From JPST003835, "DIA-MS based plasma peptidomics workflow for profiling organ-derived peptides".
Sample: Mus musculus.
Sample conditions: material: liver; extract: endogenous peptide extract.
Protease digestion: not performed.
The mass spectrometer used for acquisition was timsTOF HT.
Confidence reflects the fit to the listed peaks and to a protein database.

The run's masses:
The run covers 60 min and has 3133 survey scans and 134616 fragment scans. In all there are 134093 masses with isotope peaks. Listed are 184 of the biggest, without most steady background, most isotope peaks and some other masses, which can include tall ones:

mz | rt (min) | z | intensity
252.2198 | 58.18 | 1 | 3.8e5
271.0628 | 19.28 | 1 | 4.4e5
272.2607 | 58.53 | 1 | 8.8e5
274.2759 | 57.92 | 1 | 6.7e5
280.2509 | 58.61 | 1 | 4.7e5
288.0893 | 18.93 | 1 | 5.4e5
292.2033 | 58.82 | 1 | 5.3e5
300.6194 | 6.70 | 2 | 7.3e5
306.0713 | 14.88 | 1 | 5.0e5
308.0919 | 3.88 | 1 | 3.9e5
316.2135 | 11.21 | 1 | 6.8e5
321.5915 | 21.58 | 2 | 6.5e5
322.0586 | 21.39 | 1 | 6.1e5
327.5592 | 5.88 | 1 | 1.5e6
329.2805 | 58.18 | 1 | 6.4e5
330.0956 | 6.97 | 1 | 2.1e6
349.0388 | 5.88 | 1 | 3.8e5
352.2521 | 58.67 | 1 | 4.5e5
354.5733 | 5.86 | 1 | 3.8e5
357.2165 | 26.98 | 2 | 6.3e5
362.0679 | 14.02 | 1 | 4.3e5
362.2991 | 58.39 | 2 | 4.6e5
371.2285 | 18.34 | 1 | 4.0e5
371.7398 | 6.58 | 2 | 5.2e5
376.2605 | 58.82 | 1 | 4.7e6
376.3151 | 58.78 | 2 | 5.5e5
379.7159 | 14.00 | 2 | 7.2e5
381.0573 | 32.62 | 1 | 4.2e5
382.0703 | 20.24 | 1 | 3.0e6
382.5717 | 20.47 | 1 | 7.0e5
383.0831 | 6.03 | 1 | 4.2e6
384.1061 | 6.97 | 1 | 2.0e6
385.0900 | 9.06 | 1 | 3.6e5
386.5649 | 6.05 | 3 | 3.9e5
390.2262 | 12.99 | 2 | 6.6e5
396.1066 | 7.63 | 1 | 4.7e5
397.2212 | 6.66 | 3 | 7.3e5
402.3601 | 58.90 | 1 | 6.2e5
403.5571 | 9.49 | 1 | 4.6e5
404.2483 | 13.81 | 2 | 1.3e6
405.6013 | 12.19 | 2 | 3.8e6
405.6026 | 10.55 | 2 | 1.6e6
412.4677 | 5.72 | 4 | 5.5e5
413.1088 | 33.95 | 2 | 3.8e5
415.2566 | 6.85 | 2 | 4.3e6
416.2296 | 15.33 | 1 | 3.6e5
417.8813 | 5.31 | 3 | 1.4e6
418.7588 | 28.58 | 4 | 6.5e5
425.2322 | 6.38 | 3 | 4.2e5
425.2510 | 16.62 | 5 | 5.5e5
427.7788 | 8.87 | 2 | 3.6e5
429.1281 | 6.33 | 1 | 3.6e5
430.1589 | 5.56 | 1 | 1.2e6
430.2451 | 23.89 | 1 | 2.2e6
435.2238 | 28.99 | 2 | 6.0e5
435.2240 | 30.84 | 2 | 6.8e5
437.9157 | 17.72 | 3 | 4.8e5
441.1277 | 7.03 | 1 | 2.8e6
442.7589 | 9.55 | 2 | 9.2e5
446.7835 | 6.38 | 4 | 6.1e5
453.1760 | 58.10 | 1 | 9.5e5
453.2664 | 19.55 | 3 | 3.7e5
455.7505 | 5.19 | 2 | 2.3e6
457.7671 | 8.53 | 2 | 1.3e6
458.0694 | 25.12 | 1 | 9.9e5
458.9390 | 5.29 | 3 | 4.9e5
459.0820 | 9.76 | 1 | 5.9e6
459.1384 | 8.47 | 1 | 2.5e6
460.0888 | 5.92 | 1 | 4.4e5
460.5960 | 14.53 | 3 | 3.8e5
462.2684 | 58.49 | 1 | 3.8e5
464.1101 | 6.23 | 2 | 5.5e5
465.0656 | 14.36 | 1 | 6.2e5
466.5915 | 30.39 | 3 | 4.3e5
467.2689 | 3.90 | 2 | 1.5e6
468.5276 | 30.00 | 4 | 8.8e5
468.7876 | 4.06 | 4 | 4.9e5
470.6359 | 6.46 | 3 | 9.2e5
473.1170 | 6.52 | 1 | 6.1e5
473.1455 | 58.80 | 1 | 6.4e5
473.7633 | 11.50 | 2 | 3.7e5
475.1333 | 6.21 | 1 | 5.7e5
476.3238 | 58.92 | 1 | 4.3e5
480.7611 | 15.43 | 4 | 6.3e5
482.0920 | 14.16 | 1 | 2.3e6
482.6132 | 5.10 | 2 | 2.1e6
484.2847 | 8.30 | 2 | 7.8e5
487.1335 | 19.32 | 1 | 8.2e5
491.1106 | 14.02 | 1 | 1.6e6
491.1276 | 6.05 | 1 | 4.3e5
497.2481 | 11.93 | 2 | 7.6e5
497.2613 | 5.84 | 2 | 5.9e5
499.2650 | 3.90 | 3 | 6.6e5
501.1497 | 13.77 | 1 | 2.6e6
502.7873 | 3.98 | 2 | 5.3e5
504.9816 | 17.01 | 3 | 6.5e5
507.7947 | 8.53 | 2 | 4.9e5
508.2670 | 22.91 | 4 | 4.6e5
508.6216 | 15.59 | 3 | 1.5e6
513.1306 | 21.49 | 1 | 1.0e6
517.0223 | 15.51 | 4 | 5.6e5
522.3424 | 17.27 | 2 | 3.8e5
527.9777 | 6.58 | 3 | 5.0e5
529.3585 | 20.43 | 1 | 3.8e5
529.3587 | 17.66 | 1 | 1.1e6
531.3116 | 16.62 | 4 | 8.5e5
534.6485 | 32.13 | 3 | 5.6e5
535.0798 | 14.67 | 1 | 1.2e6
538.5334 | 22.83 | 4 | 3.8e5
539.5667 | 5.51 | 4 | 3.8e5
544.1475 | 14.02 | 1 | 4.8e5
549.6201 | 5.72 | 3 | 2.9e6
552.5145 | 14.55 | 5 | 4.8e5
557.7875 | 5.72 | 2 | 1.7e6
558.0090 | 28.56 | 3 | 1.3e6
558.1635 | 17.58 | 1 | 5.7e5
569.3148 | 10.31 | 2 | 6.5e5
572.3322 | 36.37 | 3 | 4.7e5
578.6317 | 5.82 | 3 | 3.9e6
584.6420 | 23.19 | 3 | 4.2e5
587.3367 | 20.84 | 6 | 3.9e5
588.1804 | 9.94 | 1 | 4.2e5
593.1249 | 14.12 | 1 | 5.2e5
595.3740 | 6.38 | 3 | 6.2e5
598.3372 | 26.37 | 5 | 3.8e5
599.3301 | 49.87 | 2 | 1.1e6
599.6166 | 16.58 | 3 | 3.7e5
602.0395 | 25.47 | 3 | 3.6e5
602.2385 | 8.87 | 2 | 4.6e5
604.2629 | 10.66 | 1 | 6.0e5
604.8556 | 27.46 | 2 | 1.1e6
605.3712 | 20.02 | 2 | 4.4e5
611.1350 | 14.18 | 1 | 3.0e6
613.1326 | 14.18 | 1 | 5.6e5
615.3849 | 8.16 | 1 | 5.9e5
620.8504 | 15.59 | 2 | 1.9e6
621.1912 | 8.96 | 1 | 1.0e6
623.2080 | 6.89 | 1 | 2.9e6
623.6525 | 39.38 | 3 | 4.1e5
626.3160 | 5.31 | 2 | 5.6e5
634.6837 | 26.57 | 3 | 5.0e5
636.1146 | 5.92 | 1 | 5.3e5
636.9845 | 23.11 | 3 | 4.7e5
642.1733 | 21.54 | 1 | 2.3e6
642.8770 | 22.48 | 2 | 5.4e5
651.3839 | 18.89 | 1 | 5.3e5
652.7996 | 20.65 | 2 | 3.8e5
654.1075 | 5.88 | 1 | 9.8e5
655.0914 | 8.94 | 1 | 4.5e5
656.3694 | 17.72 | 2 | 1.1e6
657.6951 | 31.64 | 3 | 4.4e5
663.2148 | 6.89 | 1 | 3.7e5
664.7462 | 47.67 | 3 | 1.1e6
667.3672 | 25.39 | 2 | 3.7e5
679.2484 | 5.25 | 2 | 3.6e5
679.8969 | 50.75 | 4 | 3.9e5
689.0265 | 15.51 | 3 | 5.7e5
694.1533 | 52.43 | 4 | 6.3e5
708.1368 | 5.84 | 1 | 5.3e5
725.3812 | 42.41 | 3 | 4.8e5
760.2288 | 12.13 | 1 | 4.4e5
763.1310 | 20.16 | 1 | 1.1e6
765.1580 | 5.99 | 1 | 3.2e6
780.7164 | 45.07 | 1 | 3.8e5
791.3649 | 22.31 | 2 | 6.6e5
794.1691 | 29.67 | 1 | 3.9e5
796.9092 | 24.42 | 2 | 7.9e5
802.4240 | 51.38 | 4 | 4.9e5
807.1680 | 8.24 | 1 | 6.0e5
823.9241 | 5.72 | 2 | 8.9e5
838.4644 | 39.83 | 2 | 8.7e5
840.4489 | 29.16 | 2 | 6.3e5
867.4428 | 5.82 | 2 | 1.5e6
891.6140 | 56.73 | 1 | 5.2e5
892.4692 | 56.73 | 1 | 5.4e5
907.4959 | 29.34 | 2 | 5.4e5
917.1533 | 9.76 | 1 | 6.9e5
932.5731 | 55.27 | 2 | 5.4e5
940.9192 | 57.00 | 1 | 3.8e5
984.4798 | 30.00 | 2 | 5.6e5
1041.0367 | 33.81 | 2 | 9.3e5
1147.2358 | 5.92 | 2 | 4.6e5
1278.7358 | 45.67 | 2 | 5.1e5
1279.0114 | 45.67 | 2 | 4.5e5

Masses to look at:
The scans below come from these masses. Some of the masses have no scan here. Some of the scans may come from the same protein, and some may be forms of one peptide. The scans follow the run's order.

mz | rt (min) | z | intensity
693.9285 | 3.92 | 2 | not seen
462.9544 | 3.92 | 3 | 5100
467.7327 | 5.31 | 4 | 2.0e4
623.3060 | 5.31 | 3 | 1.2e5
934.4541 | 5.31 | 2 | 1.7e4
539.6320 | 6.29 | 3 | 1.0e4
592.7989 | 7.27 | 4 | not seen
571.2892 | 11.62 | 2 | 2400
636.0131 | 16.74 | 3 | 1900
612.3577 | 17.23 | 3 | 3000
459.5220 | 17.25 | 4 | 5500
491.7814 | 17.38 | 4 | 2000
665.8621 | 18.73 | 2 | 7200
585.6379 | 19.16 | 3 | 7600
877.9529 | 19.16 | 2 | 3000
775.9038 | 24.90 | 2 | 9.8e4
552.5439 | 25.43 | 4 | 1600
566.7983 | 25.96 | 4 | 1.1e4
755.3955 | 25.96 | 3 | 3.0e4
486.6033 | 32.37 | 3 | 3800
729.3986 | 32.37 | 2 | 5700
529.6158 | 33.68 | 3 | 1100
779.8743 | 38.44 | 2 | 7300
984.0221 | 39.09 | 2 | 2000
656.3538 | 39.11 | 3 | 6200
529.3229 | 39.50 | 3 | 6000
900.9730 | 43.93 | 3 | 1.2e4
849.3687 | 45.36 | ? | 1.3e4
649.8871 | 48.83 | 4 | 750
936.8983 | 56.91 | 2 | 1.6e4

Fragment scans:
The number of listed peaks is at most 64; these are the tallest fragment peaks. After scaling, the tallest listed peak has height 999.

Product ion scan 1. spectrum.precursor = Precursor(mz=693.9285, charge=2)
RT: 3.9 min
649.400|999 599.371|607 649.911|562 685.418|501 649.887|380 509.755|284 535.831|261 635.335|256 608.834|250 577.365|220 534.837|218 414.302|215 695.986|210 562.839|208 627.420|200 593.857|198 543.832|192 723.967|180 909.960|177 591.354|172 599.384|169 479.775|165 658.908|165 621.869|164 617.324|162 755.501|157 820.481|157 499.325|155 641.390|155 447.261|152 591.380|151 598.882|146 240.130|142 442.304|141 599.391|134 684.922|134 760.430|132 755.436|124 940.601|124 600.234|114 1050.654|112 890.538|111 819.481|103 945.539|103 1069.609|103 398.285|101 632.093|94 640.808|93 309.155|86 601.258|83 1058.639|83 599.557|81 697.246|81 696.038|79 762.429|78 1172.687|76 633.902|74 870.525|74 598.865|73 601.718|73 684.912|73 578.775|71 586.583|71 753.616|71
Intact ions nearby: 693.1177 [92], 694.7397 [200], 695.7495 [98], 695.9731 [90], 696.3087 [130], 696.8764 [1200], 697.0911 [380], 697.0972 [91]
Peak annotations:
447.261 y4
760.430 y7
945.539 y9
1058.639 y10
442.304 b4
499.325 b5
627.420 b6
755.501 b7
940.601 b9
534.837 b10^2
598.882 b11^2
649.400 b12^2
870.525 y8-H2O
577.365 y11-H2O^2
1050.654 b10-H2O
684.922 precursor-H2O^2
685.418 precursor-NH3^2
599.384 b11^2 iso1
Peptide candidates:
1) KSLIGKKGQQKTA (prob. 0.99)

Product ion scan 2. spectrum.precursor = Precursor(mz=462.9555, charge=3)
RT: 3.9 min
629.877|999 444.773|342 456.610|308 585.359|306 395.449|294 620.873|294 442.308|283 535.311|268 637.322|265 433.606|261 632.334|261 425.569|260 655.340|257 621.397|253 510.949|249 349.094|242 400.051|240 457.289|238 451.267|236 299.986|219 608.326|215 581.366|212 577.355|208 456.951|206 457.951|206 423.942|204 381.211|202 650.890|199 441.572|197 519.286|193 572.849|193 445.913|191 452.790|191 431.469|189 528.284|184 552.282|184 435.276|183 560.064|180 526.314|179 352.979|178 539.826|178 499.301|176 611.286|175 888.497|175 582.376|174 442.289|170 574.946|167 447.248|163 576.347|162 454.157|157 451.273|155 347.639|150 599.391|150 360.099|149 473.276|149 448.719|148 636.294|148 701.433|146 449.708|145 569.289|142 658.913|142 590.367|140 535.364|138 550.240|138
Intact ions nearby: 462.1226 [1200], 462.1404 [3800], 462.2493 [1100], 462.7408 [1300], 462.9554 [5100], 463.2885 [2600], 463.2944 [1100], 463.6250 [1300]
Peak annotations:
447.248 y4
632.334 y6
444.773 y8^2
473.276 y9^2
629.877 y12^2
442.308 b4
577.355 y11-H2O^2
620.873 y12-H2O^2
526.314 b10-NH3^2
590.367 b11-NH3^2
456.951 precursor-H2O^3
457.289 precursor-H2O^3 iso1
Peptide candidates:
1) KSLIGKKGQQKTA (prob. 0.85)
2) other (prob. 0.15)

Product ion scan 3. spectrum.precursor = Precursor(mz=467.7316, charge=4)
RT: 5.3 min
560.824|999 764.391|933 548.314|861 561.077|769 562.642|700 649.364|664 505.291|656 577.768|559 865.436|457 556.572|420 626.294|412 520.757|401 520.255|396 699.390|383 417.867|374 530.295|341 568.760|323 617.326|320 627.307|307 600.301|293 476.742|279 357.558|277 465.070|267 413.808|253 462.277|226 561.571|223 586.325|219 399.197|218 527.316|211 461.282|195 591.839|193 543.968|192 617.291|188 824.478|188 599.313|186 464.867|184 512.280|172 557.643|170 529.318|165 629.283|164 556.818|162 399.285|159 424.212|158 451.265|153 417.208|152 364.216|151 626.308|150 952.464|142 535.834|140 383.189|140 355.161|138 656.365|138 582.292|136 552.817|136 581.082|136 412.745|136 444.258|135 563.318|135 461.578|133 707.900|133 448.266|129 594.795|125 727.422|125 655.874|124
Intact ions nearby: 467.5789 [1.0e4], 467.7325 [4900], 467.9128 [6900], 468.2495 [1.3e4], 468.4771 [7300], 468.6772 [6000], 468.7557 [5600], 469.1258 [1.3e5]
Peak annotations:
461.282 y4
548.314 y5
649.364 y6
764.391 y7
865.436 y8
952.464 y9
476.742 y9^2
520.255 y10^2
577.768 y11^2
626.294 y12^2
417.867 y12^3
530.295 b5
617.326 b6
444.258 y4-NH3
424.212 y8-H2O^2
568.760 y11-H2O^2
617.291 y12-H2O^2
512.280 b5-H2O
599.313 b6-H2O
600.301 b6-NH3
417.208 int. KSNS
520.757 y10^2 iso1
Peptide candidates:
1) SIKSNSPDSSTDTSGKRT (prob. 0.99)

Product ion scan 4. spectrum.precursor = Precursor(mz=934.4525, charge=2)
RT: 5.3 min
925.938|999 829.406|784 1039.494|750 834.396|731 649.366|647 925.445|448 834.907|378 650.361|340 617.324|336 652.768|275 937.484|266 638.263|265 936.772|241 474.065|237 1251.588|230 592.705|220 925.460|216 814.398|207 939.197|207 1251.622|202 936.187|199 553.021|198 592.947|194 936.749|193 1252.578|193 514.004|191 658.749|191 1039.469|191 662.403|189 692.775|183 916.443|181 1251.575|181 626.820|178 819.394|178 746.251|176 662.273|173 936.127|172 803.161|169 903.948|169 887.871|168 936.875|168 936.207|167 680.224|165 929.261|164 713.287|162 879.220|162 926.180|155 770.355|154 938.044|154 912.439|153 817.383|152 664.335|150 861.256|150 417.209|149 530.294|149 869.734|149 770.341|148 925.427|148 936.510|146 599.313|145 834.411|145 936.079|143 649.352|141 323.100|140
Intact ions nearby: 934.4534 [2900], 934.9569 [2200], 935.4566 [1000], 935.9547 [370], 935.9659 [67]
Same neutral mass as scan 3, at another charge and at about the same time. Recurring here: scan 3's b5, b6 and y6.
Peak annotations:
649.366 y6
1039.494 y10
1251.575 y12
770.341 y15^2
834.396 y16^2
530.294 b5
617.324 b6
829.406 b8
916.443 b9
599.313 b6-H2O
925.445 precursor-H2O^2
925.938 precursor-NH3^2
417.209 int. KSNS
1252.578 y12 iso1
Peptide candidates:
1) SIKSNSPDSSTDTSGKRT (prob. 0.90)

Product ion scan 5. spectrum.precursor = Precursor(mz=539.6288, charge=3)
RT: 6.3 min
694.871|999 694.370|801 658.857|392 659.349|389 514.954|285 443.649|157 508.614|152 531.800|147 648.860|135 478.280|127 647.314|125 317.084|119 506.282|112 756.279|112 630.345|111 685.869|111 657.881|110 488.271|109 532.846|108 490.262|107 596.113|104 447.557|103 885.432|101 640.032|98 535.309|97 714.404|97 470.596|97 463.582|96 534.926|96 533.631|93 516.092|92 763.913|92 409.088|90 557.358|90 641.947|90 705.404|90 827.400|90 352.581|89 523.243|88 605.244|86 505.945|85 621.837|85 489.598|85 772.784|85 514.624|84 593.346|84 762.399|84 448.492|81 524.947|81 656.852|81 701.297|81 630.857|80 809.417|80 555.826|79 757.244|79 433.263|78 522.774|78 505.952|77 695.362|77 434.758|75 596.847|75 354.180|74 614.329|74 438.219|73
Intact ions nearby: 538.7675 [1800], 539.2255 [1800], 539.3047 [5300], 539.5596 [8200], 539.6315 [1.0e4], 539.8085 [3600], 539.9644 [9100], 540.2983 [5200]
Peak annotations:
522.774 y10^2
658.857 y13^2
694.370 y14^2
505.945 y15^3
630.345 b7
621.837 y12-NH3^2
648.860 b13-NH3^2
705.404 b14-NH3^2
533.631 precursor-H2O^3
506.282 y15^3 iso1
694.871 y14^2 iso1
Peptide candidates:
1) TKAGSKGGNLRDKLDG (prob. 0.90)

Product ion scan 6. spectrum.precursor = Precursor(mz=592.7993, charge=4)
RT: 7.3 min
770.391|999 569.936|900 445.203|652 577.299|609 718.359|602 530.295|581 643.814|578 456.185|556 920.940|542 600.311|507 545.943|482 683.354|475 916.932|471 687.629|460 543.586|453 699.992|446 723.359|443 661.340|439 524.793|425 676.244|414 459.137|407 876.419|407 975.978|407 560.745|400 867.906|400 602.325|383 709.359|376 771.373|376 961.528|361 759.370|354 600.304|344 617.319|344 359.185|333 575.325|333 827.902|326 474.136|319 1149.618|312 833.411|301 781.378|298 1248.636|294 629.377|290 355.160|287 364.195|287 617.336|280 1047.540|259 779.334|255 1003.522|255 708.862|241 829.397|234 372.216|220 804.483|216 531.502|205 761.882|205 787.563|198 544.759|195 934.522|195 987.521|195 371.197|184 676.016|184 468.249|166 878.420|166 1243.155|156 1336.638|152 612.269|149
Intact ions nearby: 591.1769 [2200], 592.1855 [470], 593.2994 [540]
Relative to scan 3, this peptide measures about 500.27 Da heavier. The peaks in common include scan 3's b5 and b6. Moved by the same mass, divided by the ion's charge: scan 3's y6 to 1149.618 (y11 here), y10^2 to 770.391 (y15^2 here), y11^2 to 827.902 (y16^2 here), y12^2 to 876.419 (y17^2 here).
Peak annotations:
961.528 y9
524.793 y10^2
1149.618 y11
575.325 y11^2
683.354 y13^2
770.391 y15^2
827.902 y16^2
876.419 y17^2
723.359 y21^3
530.295 b5
617.319 b6
829.397 b8
602.325 y6-H2O
718.359 y14-NH3^2
761.882 y15-NH3^2
867.906 y17-NH3^2
600.304 b6-NH3
916.932 b18-NH3^2
Peptide candidates:
1) SIKSNSPDSSTDTSGKRTISTQA (prob. 0.90)

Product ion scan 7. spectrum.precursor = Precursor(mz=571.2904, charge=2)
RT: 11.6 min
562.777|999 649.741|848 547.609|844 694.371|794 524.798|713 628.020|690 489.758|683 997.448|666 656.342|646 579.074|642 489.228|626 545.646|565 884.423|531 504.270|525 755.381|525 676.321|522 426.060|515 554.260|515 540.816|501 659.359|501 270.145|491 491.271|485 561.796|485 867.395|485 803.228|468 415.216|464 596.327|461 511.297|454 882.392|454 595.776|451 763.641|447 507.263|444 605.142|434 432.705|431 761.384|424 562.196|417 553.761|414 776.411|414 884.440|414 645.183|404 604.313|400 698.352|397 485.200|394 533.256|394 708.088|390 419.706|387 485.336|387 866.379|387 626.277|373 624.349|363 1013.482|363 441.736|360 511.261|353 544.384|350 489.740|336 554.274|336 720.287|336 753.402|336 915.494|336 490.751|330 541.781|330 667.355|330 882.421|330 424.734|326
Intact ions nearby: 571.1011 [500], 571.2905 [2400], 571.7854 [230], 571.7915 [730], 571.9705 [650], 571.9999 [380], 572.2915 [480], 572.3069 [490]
Peak annotations:
511.261 y4
624.349 y5
755.381 y6
884.423 y7
1013.482 y8
882.421 b7
867.395 y7-NH3
432.705 b7-H2O^2
489.740 b8-NH3^2
562.777 precursor-NH3^2
Peptide candidates:
1) KEEMIHNLQ (prob. 0.99)

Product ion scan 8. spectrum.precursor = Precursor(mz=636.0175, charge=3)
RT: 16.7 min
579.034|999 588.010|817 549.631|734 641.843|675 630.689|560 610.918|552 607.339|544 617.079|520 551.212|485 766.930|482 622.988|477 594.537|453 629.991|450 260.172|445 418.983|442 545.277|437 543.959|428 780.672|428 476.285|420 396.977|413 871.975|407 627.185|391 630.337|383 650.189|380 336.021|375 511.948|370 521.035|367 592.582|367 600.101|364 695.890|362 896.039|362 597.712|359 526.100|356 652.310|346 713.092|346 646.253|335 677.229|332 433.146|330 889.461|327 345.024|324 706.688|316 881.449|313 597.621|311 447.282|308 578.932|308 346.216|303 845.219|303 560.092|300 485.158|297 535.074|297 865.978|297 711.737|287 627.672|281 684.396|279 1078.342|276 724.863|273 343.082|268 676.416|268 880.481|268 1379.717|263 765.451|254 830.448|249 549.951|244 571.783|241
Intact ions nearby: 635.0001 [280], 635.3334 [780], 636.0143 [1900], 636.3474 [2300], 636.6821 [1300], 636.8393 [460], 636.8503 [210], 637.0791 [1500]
Peak annotations:
889.461 y15^2
765.451 b7
447.282 b8^2
641.843 b11^2
766.930 b13^2
880.481 b15^2
676.416 b6-H2O
871.975 b15-NH3^2
630.337 precursor-NH3^3
Peptide candidates:
1) KTTHLIAKEEMIHNLQ (prob. 0.90)

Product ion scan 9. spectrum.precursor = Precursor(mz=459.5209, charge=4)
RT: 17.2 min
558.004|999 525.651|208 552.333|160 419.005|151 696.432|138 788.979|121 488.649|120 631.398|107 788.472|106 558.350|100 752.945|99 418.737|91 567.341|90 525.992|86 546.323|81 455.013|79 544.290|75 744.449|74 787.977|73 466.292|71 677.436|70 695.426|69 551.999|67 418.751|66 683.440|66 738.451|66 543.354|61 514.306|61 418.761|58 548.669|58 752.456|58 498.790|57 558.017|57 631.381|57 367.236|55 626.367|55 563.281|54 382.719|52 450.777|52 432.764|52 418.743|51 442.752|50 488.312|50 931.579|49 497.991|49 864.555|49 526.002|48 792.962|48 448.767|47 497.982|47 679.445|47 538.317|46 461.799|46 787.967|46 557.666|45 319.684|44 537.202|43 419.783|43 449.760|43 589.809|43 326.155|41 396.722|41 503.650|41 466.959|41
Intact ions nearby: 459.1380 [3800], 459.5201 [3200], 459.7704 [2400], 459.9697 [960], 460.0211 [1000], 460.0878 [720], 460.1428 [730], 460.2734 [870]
Peak annotations:
677.436 y5
567.341 y10^2
631.381 y11^2
695.426 y12^2
752.456 y13^2
787.977 y14^2
525.651 y14^3
558.004 y15^3
418.751 y15^4
514.306 b14^3
551.999 b15^3
931.579 y8-H2O
466.292 y8-H2O^2
455.013 precursor-H2O^4
626.367 int. PANKKS
788.472 y14^2 iso1
788.979 y14^2 iso2
Peptide candidates:
1) YPANKKSPSGKLRLLY (prob. 0.99)

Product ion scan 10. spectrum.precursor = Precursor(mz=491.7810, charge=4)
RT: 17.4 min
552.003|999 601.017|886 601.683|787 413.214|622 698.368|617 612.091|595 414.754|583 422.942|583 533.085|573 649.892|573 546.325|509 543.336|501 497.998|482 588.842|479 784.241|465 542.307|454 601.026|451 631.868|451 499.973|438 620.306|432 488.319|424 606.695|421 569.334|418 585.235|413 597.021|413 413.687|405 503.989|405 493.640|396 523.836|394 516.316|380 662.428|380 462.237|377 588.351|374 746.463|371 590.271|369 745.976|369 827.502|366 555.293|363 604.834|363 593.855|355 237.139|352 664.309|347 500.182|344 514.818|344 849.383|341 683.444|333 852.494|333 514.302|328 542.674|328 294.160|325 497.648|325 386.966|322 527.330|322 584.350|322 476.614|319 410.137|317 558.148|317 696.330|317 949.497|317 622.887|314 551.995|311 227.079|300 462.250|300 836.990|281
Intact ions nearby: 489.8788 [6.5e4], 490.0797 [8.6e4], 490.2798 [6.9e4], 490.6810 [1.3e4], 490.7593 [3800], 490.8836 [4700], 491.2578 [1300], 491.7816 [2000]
Compared with scan 9, this peptide measures about 129.04 Da heavier. The peaks in common include scan 9's b14^3 and b15^3. Moved by the same mass, divided by the ion's charge: that scan's y10^2 to 631.868 (y11^2 here), y14^2 to 852.494 (y15^2 here), y15^3 to 601.017 (y16^3 here).
Peak annotations:
588.351 y10^2
631.868 y11^2
852.494 y15^2
601.017 y16^3
476.614 b13^3
514.302 b14^3
827.502 b15^2
551.995 b15^3
Peptide candidates:
1) YPANKKSPSGKLRLLYE (prob. 0.90)

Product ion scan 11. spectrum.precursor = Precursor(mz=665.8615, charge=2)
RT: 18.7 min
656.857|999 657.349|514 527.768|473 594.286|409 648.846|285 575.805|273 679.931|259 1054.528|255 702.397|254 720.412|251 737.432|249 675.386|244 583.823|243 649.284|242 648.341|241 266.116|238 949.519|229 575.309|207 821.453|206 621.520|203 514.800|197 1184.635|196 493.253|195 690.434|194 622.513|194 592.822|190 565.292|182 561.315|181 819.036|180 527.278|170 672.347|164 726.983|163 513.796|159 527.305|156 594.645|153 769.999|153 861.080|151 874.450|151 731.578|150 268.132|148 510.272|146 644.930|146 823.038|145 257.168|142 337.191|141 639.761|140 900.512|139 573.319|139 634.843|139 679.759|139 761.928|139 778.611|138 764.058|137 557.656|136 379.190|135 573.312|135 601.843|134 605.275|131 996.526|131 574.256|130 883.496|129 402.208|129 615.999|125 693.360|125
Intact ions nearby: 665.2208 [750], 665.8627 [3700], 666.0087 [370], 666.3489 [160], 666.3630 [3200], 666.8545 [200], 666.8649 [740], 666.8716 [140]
Peak annotations:
594.286 y5
693.360 y6
821.453 y7
949.519 y8
573.319 y10^2
510.272 b5
737.432 b7
1184.635 b11
592.822 b11^2
266.116 b3-NH3
720.412 b7-NH3
996.526 b9-H2O
1054.528 b10-NH3
527.278 b10-H2O^2
527.768 b10-NH3^2
583.823 b11-H2O^2
656.857 precursor-H2O^2
657.349 precursor-NH3^2
Peptide candidates:
1) QGPVQKVYNGLQ (prob. 0.99)

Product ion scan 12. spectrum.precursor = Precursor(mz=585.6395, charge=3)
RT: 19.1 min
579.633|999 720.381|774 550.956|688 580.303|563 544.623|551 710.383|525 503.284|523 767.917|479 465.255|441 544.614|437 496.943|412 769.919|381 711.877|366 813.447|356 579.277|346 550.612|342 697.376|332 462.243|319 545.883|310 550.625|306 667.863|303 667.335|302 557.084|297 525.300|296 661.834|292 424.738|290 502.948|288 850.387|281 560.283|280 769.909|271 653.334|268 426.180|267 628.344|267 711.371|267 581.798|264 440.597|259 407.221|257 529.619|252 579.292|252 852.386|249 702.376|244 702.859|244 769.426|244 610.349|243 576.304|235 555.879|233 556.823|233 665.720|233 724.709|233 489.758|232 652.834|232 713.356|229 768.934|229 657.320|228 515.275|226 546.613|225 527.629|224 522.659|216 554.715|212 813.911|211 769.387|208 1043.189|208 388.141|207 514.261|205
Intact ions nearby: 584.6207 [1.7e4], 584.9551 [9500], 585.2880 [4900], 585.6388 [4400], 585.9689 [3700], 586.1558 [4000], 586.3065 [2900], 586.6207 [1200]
Peak annotations:
514.261 y9^2
720.381 y14^2
769.909 y15^2
661.834 b13^2
711.371 b14^2
767.917 b15^2
711.877 y14-NH3^2
710.383 b8-H2O
652.834 b13-H2O^2
653.334 b13-NH3^2
702.376 b14-H2O^2
702.859 b14-NH3^2
579.633 precursor-H2O^3
Peptide candidates:
1) ESVGKGAVHDVKDVLDS (prob. 0.90)

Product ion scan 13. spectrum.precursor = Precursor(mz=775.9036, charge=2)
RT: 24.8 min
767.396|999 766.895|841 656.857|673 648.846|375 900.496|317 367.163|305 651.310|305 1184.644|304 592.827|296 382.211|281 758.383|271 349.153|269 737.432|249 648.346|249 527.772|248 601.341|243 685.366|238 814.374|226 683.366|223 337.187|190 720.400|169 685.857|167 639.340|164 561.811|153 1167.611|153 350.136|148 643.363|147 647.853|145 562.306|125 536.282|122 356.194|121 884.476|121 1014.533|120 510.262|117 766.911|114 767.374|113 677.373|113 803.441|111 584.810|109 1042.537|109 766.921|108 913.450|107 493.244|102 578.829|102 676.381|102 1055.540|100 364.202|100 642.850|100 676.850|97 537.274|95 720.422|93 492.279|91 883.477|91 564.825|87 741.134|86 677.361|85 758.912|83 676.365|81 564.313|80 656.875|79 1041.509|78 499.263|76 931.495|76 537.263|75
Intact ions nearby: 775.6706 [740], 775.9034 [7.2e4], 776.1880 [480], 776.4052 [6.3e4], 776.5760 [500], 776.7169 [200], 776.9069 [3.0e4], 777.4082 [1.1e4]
Against scan 11, this peptide measures about 220.08 Da heavier. The peaks in common include scan 11's b5, b7, b11 and b11^2. Moved by the same mass, divided by the ion's charge: that scan's y5 to 814.374 (y7 here), y6 to 913.450 (y8 here), y10^2 to 683.366 (y12^2 here).
Peak annotations:
367.163 y3
537.263 y5
651.310 y6
814.374 y7
913.450 y8
683.366 y12^2
382.211 b4
510.262 b5
737.432 b7
900.496 b8
1014.533 b9
536.282 b10^2
1184.644 b11
592.827 b11^2
656.857 b12^2
685.366 b13^2
349.153 y3-H2O
350.136 y3-NH3
364.202 b4-H2O
493.244 b5-NH3
720.400 b7-NH3
883.477 b8-NH3
499.263 b9-NH3^2
527.772 b10-NH3^2
1167.611 b11-NH3
647.853 b12-H2O^2
648.346 b12-NH3^2
676.365 b13-H2O^2
676.850 b13-NH3^2
766.895 precursor-H2O^2
767.396 precursor-NH3^2
356.194 int. GLQG
648.846 b12-NH3^2 iso1
Peptide candidates:
1) QGPVQKVYNGLQGY (prob. 0.99)

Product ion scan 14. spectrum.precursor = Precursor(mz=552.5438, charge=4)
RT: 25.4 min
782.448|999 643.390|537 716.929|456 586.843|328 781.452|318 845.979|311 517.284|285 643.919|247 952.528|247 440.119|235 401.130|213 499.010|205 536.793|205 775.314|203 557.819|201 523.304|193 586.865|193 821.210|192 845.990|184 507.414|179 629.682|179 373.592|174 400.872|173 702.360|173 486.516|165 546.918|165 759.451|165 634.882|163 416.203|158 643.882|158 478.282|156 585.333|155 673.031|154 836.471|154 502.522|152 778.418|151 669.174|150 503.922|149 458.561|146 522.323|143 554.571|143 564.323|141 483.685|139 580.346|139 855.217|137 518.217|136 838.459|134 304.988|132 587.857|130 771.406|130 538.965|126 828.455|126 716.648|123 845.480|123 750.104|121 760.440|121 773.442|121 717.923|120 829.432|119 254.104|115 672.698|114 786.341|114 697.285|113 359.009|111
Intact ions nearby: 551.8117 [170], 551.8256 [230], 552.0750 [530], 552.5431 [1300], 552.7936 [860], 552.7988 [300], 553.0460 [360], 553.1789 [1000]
Peak annotations:
522.323 y8^2
586.843 y9^2
643.390 y10^2
716.929 y11^2
478.282 y11^3
781.452 y12^2
845.480 y13^2
952.528 y15^2
518.217 b5
775.314 b7
634.882 y10-NH3^2
836.471 y13-H2O^2
401.130 b4-H2O
585.333 int. YRKH
Peptide candidates:
1) SSEDVQEFLEIYRKHKAK (prob. 0.90)

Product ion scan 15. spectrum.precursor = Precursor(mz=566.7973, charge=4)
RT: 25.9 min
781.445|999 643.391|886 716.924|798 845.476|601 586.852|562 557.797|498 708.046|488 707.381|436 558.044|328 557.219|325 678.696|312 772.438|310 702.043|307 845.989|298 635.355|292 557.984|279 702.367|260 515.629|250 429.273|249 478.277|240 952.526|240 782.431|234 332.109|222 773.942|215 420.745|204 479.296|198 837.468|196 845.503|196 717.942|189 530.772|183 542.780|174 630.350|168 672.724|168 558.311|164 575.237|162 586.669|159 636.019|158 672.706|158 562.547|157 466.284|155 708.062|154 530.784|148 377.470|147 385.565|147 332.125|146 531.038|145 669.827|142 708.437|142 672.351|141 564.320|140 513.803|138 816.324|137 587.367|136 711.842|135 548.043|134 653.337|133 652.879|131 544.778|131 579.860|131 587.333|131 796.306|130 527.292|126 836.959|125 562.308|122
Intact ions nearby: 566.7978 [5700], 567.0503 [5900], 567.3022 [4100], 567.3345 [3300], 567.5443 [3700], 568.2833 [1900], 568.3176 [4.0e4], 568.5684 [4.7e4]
Compared with scan 14, this peptide measures about 57.01 Da heavier. Shared peaks include that scan's y9^2, y10^2, y11^2, y11^3, y12^2, y13^2 and y15^2. Shifted by that mass: that scan's b5 to 575.237 (b6 here).
Peak annotations:
586.852 y9^2
643.391 y10^2
716.924 y11^2
478.277 y11^3
781.445 y12^2
845.476 y13^2
952.526 y15^2
635.355 y15^3
707.381 y17^3
530.784 y17^4
575.237 b6
466.284 y4-NH3
772.438 y12-H2O^2
836.959 y13-NH3^2
557.219 b6-H2O
562.547 precursor-NH3^4
332.109 int. SED
531.038 y17^4 iso1
Peptide candidates:
1) GSSEDVQEFLEIYRKHKAK (prob. 0.90)

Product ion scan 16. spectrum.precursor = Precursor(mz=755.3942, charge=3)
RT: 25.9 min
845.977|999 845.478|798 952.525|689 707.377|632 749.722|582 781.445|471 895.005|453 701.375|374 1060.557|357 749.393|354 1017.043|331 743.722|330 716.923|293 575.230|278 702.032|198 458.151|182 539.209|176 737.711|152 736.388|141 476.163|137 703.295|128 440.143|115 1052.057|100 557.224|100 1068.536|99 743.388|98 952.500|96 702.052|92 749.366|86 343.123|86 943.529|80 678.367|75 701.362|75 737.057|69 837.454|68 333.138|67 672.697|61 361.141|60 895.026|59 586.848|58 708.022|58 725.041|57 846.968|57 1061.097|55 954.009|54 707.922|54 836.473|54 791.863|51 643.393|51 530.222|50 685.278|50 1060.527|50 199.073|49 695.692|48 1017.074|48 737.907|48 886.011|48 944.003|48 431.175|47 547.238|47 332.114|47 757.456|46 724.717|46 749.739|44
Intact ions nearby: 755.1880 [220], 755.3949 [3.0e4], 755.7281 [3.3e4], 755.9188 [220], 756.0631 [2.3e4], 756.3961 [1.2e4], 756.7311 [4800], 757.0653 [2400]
Same neutral mass as scan 15, at another charge and at about the same time. Recurring here: scan 15's b6, y9^2, y10^2, y11^2, y12^2, y13^2, y15^2 and y17^3.
Peak annotations:
586.848 y9^2
643.393 y10^2
716.923 y11^2
781.445 y12^2
845.478 y13^2
895.005 y14^2
952.525 y15^2
1017.043 y16^2
678.367 y16^3
1060.557 y17^2
707.377 y17^3
736.388 y18^3
361.141 b4
476.163 b5
575.230 b6
703.295 b7
707.922 y11-H2O^2
836.473 y13-H2O^2
886.011 y14-H2O^2
943.529 y15-H2O^2
944.003 y15-NH3^2
1052.057 y17-NH3^2
343.123 b4-H2O
458.151 b5-H2O
557.224 b6-H2O
685.278 b7-H2O
333.138 a4
547.238 a6
749.393 precursor-H2O^3
749.722 precursor-NH3^3
431.175 int. SEDV
845.977 y13^2 iso1
Peptide candidates:
1) GSSEDVQEFLEIYRKHKAK (prob. 0.99)

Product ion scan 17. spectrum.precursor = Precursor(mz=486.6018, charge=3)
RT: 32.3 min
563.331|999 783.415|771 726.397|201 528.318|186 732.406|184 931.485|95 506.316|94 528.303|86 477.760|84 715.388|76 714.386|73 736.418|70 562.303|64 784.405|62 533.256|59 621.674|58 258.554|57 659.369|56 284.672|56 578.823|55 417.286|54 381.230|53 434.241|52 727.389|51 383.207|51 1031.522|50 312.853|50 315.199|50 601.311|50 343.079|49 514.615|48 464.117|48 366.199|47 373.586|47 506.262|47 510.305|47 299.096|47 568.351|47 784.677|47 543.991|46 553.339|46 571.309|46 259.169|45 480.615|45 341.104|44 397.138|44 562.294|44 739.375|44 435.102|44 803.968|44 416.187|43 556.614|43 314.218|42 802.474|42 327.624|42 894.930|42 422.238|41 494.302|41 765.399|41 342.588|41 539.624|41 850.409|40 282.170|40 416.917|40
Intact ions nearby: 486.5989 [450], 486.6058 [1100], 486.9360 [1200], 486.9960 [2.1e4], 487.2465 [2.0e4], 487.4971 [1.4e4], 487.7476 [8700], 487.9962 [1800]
Peak annotations:
506.316 y4
563.331 y5
282.170 y5^2
726.397 y6
783.415 y7
1031.522 y9
528.318 b5
732.406 b7
510.305 b5-H2O
714.386 b7-H2O
715.388 b7-NH3
Peptide candidates:
1) GIKQTFGYGARLF (prob. 0.99)

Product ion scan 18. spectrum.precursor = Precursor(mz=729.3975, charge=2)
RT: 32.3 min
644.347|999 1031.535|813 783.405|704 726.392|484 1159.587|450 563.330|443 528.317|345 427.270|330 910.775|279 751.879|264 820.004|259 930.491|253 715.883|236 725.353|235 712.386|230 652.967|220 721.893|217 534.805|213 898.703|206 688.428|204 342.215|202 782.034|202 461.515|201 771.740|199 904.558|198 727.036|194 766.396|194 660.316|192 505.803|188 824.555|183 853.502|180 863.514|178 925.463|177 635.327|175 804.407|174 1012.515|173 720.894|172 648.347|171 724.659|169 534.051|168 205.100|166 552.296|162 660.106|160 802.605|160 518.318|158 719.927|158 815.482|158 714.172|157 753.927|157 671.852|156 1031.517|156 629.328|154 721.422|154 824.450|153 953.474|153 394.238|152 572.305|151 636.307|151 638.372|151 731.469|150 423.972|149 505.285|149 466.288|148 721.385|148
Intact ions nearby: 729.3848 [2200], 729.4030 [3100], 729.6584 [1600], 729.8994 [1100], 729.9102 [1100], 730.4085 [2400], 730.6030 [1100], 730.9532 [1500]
The same neutral mass as scan 17, in a different charge state and at about the same time. Recurring here: that scan's b5, y5, y6, y7 and y9.
Peak annotations:
563.330 y5
726.392 y6
783.405 y7
930.491 y8
1031.535 y9
1159.587 y10
644.347 y11^2
427.270 b4
528.317 b5
766.396 y7-NH3
720.894 precursor-NH3^2
Peptide candidates:
1) GIKQTFGYGARLF (prob. 0.99)

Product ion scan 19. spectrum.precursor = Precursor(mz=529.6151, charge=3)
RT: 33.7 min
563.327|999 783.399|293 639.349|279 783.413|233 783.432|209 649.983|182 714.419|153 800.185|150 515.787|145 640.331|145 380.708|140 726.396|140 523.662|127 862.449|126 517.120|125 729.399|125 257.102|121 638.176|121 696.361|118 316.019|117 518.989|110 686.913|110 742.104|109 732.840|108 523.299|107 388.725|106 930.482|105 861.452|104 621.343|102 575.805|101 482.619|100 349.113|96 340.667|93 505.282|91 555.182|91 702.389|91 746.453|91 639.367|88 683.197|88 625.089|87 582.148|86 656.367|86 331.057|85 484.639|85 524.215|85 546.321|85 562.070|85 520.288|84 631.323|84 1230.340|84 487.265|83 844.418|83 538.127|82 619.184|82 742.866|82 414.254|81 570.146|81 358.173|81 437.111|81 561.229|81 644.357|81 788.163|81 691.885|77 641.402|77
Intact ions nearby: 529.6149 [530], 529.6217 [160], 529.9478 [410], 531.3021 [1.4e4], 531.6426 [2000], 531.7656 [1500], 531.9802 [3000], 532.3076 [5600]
Relative to scan 17, this peptide measures about 129.04 Da heavier. The peaks in common include scan 17's y5, y6 and y7. Shifted by that mass: that scan's b7 to 861.452 (b8 here).
Peak annotations:
563.327 y5
726.396 y6
783.413 y7
930.482 y8
644.357 y11^2
729.399 y13^2
861.452 b8
691.885 y12-H2O^2
639.349 b6-H2O
640.331 b6-NH3
844.418 b8-NH3
702.389 b13-H2O^2
Peptide candidates:
1) EGIKQTFGYGARLF (prob. 0.90)

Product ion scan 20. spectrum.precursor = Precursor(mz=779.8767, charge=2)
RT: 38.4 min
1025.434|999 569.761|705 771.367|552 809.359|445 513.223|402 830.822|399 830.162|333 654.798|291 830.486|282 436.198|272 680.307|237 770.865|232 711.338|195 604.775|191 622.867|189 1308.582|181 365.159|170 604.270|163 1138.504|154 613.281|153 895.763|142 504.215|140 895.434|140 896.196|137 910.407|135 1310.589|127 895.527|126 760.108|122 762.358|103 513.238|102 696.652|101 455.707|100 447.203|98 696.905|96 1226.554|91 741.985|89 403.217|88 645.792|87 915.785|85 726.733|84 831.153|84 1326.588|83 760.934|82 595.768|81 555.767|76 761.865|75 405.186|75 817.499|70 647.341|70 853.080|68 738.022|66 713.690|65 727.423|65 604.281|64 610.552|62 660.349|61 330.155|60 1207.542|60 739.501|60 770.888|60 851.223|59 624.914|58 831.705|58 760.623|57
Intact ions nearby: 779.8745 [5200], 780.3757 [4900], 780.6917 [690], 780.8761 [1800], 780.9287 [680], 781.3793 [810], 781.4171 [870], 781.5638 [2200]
Peak annotations:
365.159 b3
436.198 b4
680.307 b6
809.359 b7
405.186 b7^2
910.407 b8
455.707 b8^2
1025.434 b9
513.223 b9^2
1138.504 b10
569.761 b10^2
613.281 b11^2
1326.588 b12
403.217 y4-H2O
504.215 b9-H2O^2
1207.542 b11-H2O
604.270 b11-H2O^2
604.775 b11-NH3^2
1308.582 b12-H2O
654.798 b12-H2O^2
711.338 b13-H2O^2
770.865 precursor-H2O^2
771.367 precursor-NH3^2
Peptide candidates:
1) [Acetyl]-ANHAPFETDISTLT (prob. 0.99)

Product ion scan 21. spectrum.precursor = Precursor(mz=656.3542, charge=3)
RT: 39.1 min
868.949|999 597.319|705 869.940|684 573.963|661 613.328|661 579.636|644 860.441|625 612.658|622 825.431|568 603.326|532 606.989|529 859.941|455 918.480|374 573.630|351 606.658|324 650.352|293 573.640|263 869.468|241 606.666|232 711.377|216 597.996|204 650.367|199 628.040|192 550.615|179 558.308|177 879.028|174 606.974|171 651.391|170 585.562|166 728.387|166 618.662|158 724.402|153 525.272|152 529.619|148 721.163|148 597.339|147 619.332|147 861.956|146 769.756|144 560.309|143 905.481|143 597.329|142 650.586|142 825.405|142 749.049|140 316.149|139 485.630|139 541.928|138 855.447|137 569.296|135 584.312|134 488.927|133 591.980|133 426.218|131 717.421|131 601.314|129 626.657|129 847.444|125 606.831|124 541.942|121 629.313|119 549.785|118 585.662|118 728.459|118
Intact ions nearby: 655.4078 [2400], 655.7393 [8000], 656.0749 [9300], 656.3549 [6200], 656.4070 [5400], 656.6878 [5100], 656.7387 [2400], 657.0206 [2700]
Peak annotations:
316.149 b3
629.313 b7
728.387 b8
711.377 b14^2
825.431 b16^2
868.949 b17^2
918.480 b18^2
847.444 b9-H2O
859.941 b17-H2O^2
860.441 b17-NH3^2
650.352 precursor-H2O^3
Peptide candidates:
1) ESVGKGAVHDVKDVLDSVL (prob. 0.90)

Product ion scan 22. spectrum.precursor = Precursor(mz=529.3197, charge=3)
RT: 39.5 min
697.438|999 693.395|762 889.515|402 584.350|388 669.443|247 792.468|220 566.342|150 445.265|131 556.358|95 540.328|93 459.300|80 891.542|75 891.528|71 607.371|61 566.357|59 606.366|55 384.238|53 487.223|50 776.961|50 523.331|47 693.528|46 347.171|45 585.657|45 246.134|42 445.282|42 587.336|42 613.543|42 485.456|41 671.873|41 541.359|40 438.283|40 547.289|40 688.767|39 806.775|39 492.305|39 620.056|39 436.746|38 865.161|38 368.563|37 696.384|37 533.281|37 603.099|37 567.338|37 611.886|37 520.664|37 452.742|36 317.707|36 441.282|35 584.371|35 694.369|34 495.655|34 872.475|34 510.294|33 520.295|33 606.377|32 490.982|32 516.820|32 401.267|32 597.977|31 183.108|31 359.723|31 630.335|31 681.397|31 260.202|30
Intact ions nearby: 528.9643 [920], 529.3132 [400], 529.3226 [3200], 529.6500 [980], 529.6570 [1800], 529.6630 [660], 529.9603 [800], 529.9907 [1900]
Peak annotations:
260.202 y2
459.300 y4
606.366 y5
693.395 y6
792.468 y7
889.515 y8
445.265 y8^2
384.238 b3
584.350 b5
697.438 b6
441.282 y4-H2O
872.475 y8-NH3
436.746 y8-NH3^2
566.342 b5-H2O
567.338 b5-NH3
438.283 b8-H2O^2
556.358 a5
669.443 a6
347.171 int. FAQ
Peptide candidates:
1) NRLVTLPVSFAQLK (prob. 0.99)

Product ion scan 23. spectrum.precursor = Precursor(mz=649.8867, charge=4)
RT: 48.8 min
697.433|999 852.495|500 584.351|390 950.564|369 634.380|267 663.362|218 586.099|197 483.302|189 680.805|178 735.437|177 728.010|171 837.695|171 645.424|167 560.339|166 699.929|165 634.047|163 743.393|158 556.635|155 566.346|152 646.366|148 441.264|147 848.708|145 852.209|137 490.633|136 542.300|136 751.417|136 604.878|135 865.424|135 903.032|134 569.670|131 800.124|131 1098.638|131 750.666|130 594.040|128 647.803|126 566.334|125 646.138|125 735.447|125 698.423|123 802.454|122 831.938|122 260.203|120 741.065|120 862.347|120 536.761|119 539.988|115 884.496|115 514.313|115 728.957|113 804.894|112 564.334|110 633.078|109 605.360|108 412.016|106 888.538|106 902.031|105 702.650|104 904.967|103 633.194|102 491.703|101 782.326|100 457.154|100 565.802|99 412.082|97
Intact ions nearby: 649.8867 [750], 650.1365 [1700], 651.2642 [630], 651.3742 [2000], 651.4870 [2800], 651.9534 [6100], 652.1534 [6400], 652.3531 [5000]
Relative to scan 22, the neutral mass is about 1010.58 Da heavier. The peaks in common include that scan's b5 and b6. Shifted by that mass, divided by the ion's charge: scan 22's y8^2 to 950.564 (y16^2 here).
Peak annotations:
699.929 y11^2
735.447 y12^2
490.633 y12^3
852.495 y14^2
902.031 y15^2
950.564 y16^2
634.047 y16^3
483.302 b4
584.351 b5
697.433 b6
564.334 b10^2
1098.638 y19-NH3^2
566.346 b5-H2O
634.380 y16^3 iso1
Peptide candidates:
1) NRLVTLPVSFAQLKNLKWLDLK (prob. 0.90)

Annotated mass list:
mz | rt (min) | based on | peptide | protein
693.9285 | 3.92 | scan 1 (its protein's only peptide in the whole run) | KSLIGKKGQQKTA | H2az2 (rests on one peptide)
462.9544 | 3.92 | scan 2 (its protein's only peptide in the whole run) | KSLIGKKGQQKTA | H2az2 (rests on one peptide)
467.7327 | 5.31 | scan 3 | SIKSNSPDSSTDTSGKRT | Mtpap
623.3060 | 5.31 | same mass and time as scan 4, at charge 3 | SIKSNSPDSSTDTSGKRT | Mtpap
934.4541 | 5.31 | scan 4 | SIKSNSPDSSTDTSGKRT | Mtpap
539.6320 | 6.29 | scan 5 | TKAGSKGGNLRDKLDG | Lrrc59
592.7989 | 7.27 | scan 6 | SIKSNSPDSSTDTSGKRTISTQA | Mtpap
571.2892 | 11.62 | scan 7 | KEEMIHNLQ | Psmd12
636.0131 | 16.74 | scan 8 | KTTHLIAKEEMIHNLQ | Psmd12
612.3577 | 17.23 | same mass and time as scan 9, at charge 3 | YPANKKSPSGKLRLLY | Fbp1
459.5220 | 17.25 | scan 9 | YPANKKSPSGKLRLLY | Fbp1
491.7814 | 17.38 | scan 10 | YPANKKSPSGKLRLLYE | Fbp1
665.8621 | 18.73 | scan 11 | QGPVQKVYNGLQ | Dnajb11
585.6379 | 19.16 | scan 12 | ESVGKGAVHDVKDVLDS | DCD of Homo sapiens, a contaminant
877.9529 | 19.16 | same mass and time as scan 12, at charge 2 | ESVGKGAVHDVKDVLDS | DCD of Homo sapiens, a contaminant
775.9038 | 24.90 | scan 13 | QGPVQKVYNGLQGY | Dnajb11
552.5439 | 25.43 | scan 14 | SSEDVQEFLEIYRKHKAK | Fbp1
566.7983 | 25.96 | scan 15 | GSSEDVQEFLEIYRKHKAK | Fbp1
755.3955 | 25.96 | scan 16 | GSSEDVQEFLEIYRKHKAK | Fbp1
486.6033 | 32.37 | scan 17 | GIKQTFGYGARLF | Ahsa1
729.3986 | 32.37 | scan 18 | GIKQTFGYGARLF | Ahsa1
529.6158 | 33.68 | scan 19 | EGIKQTFGYGARLF | Ahsa1
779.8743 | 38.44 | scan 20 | [Acetyl]-ANHAPFETDISTLT | Fbp1
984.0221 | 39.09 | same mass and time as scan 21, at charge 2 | ESVGKGAVHDVKDVLDSVL | DCD of Homo sapiens, a contaminant
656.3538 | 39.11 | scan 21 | ESVGKGAVHDVKDVLDSVL | DCD of Homo sapiens, a contaminant
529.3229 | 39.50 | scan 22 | NRLVTLPVSFAQLK | Lrrc59
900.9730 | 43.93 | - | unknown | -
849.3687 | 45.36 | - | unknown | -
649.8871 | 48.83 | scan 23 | NRLVTLPVSFAQLKNLKWLDLK | Lrrc59
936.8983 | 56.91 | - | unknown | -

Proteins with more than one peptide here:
- Scans 3, 4 and 6: 2 peptides of Poly(A) RNA polymerase, mitochondrial (Mtpap, Q9D0D3). These scans cover residues 563-585 of its 585 residues.
- Scans 5, 22 and 23: 3 peptides of Leucine-rich repeat-containing protein 59 (Lrrc59, Q922Q8). These scans cover residues 2-17 and 95-116 of its 307 residues.
- Scans 7 and 8: 2 peptides of 26S proteasome non-ATPase regulatory subunit 12 (Psmd12, Q9D8W5). These scans cover residues 441-456 of its 456 residues.
- Scans 9, 10, 14, 15, 16 and 20: 5 peptides of Fructose-1,6-bisphosphatase 1 (Fbp1, Q9QXD6). These scans cover residues 2-15, 265-281 and 320-338 of its 338 residues.
- Scans 11 and 13: 2 peptides of DnaJ homolog subfamily B member 11 (Dnajb11, Q99KV1). These scans cover residues 345-358 of its 358 residues.
- Scans 12 and 21: 2 peptides of Dermcidin (DCD, P81605, Homo sapiens), a common contaminant. These scans cover residues 92-110 of its 110 residues.
- Scans 17, 18 and 19: 2 peptides of Activator of 90 kDa heat shock protein ATPase homolog 1 (Ahsa1, Q8BK64). These scans cover residues 325-338 of its 338 residues.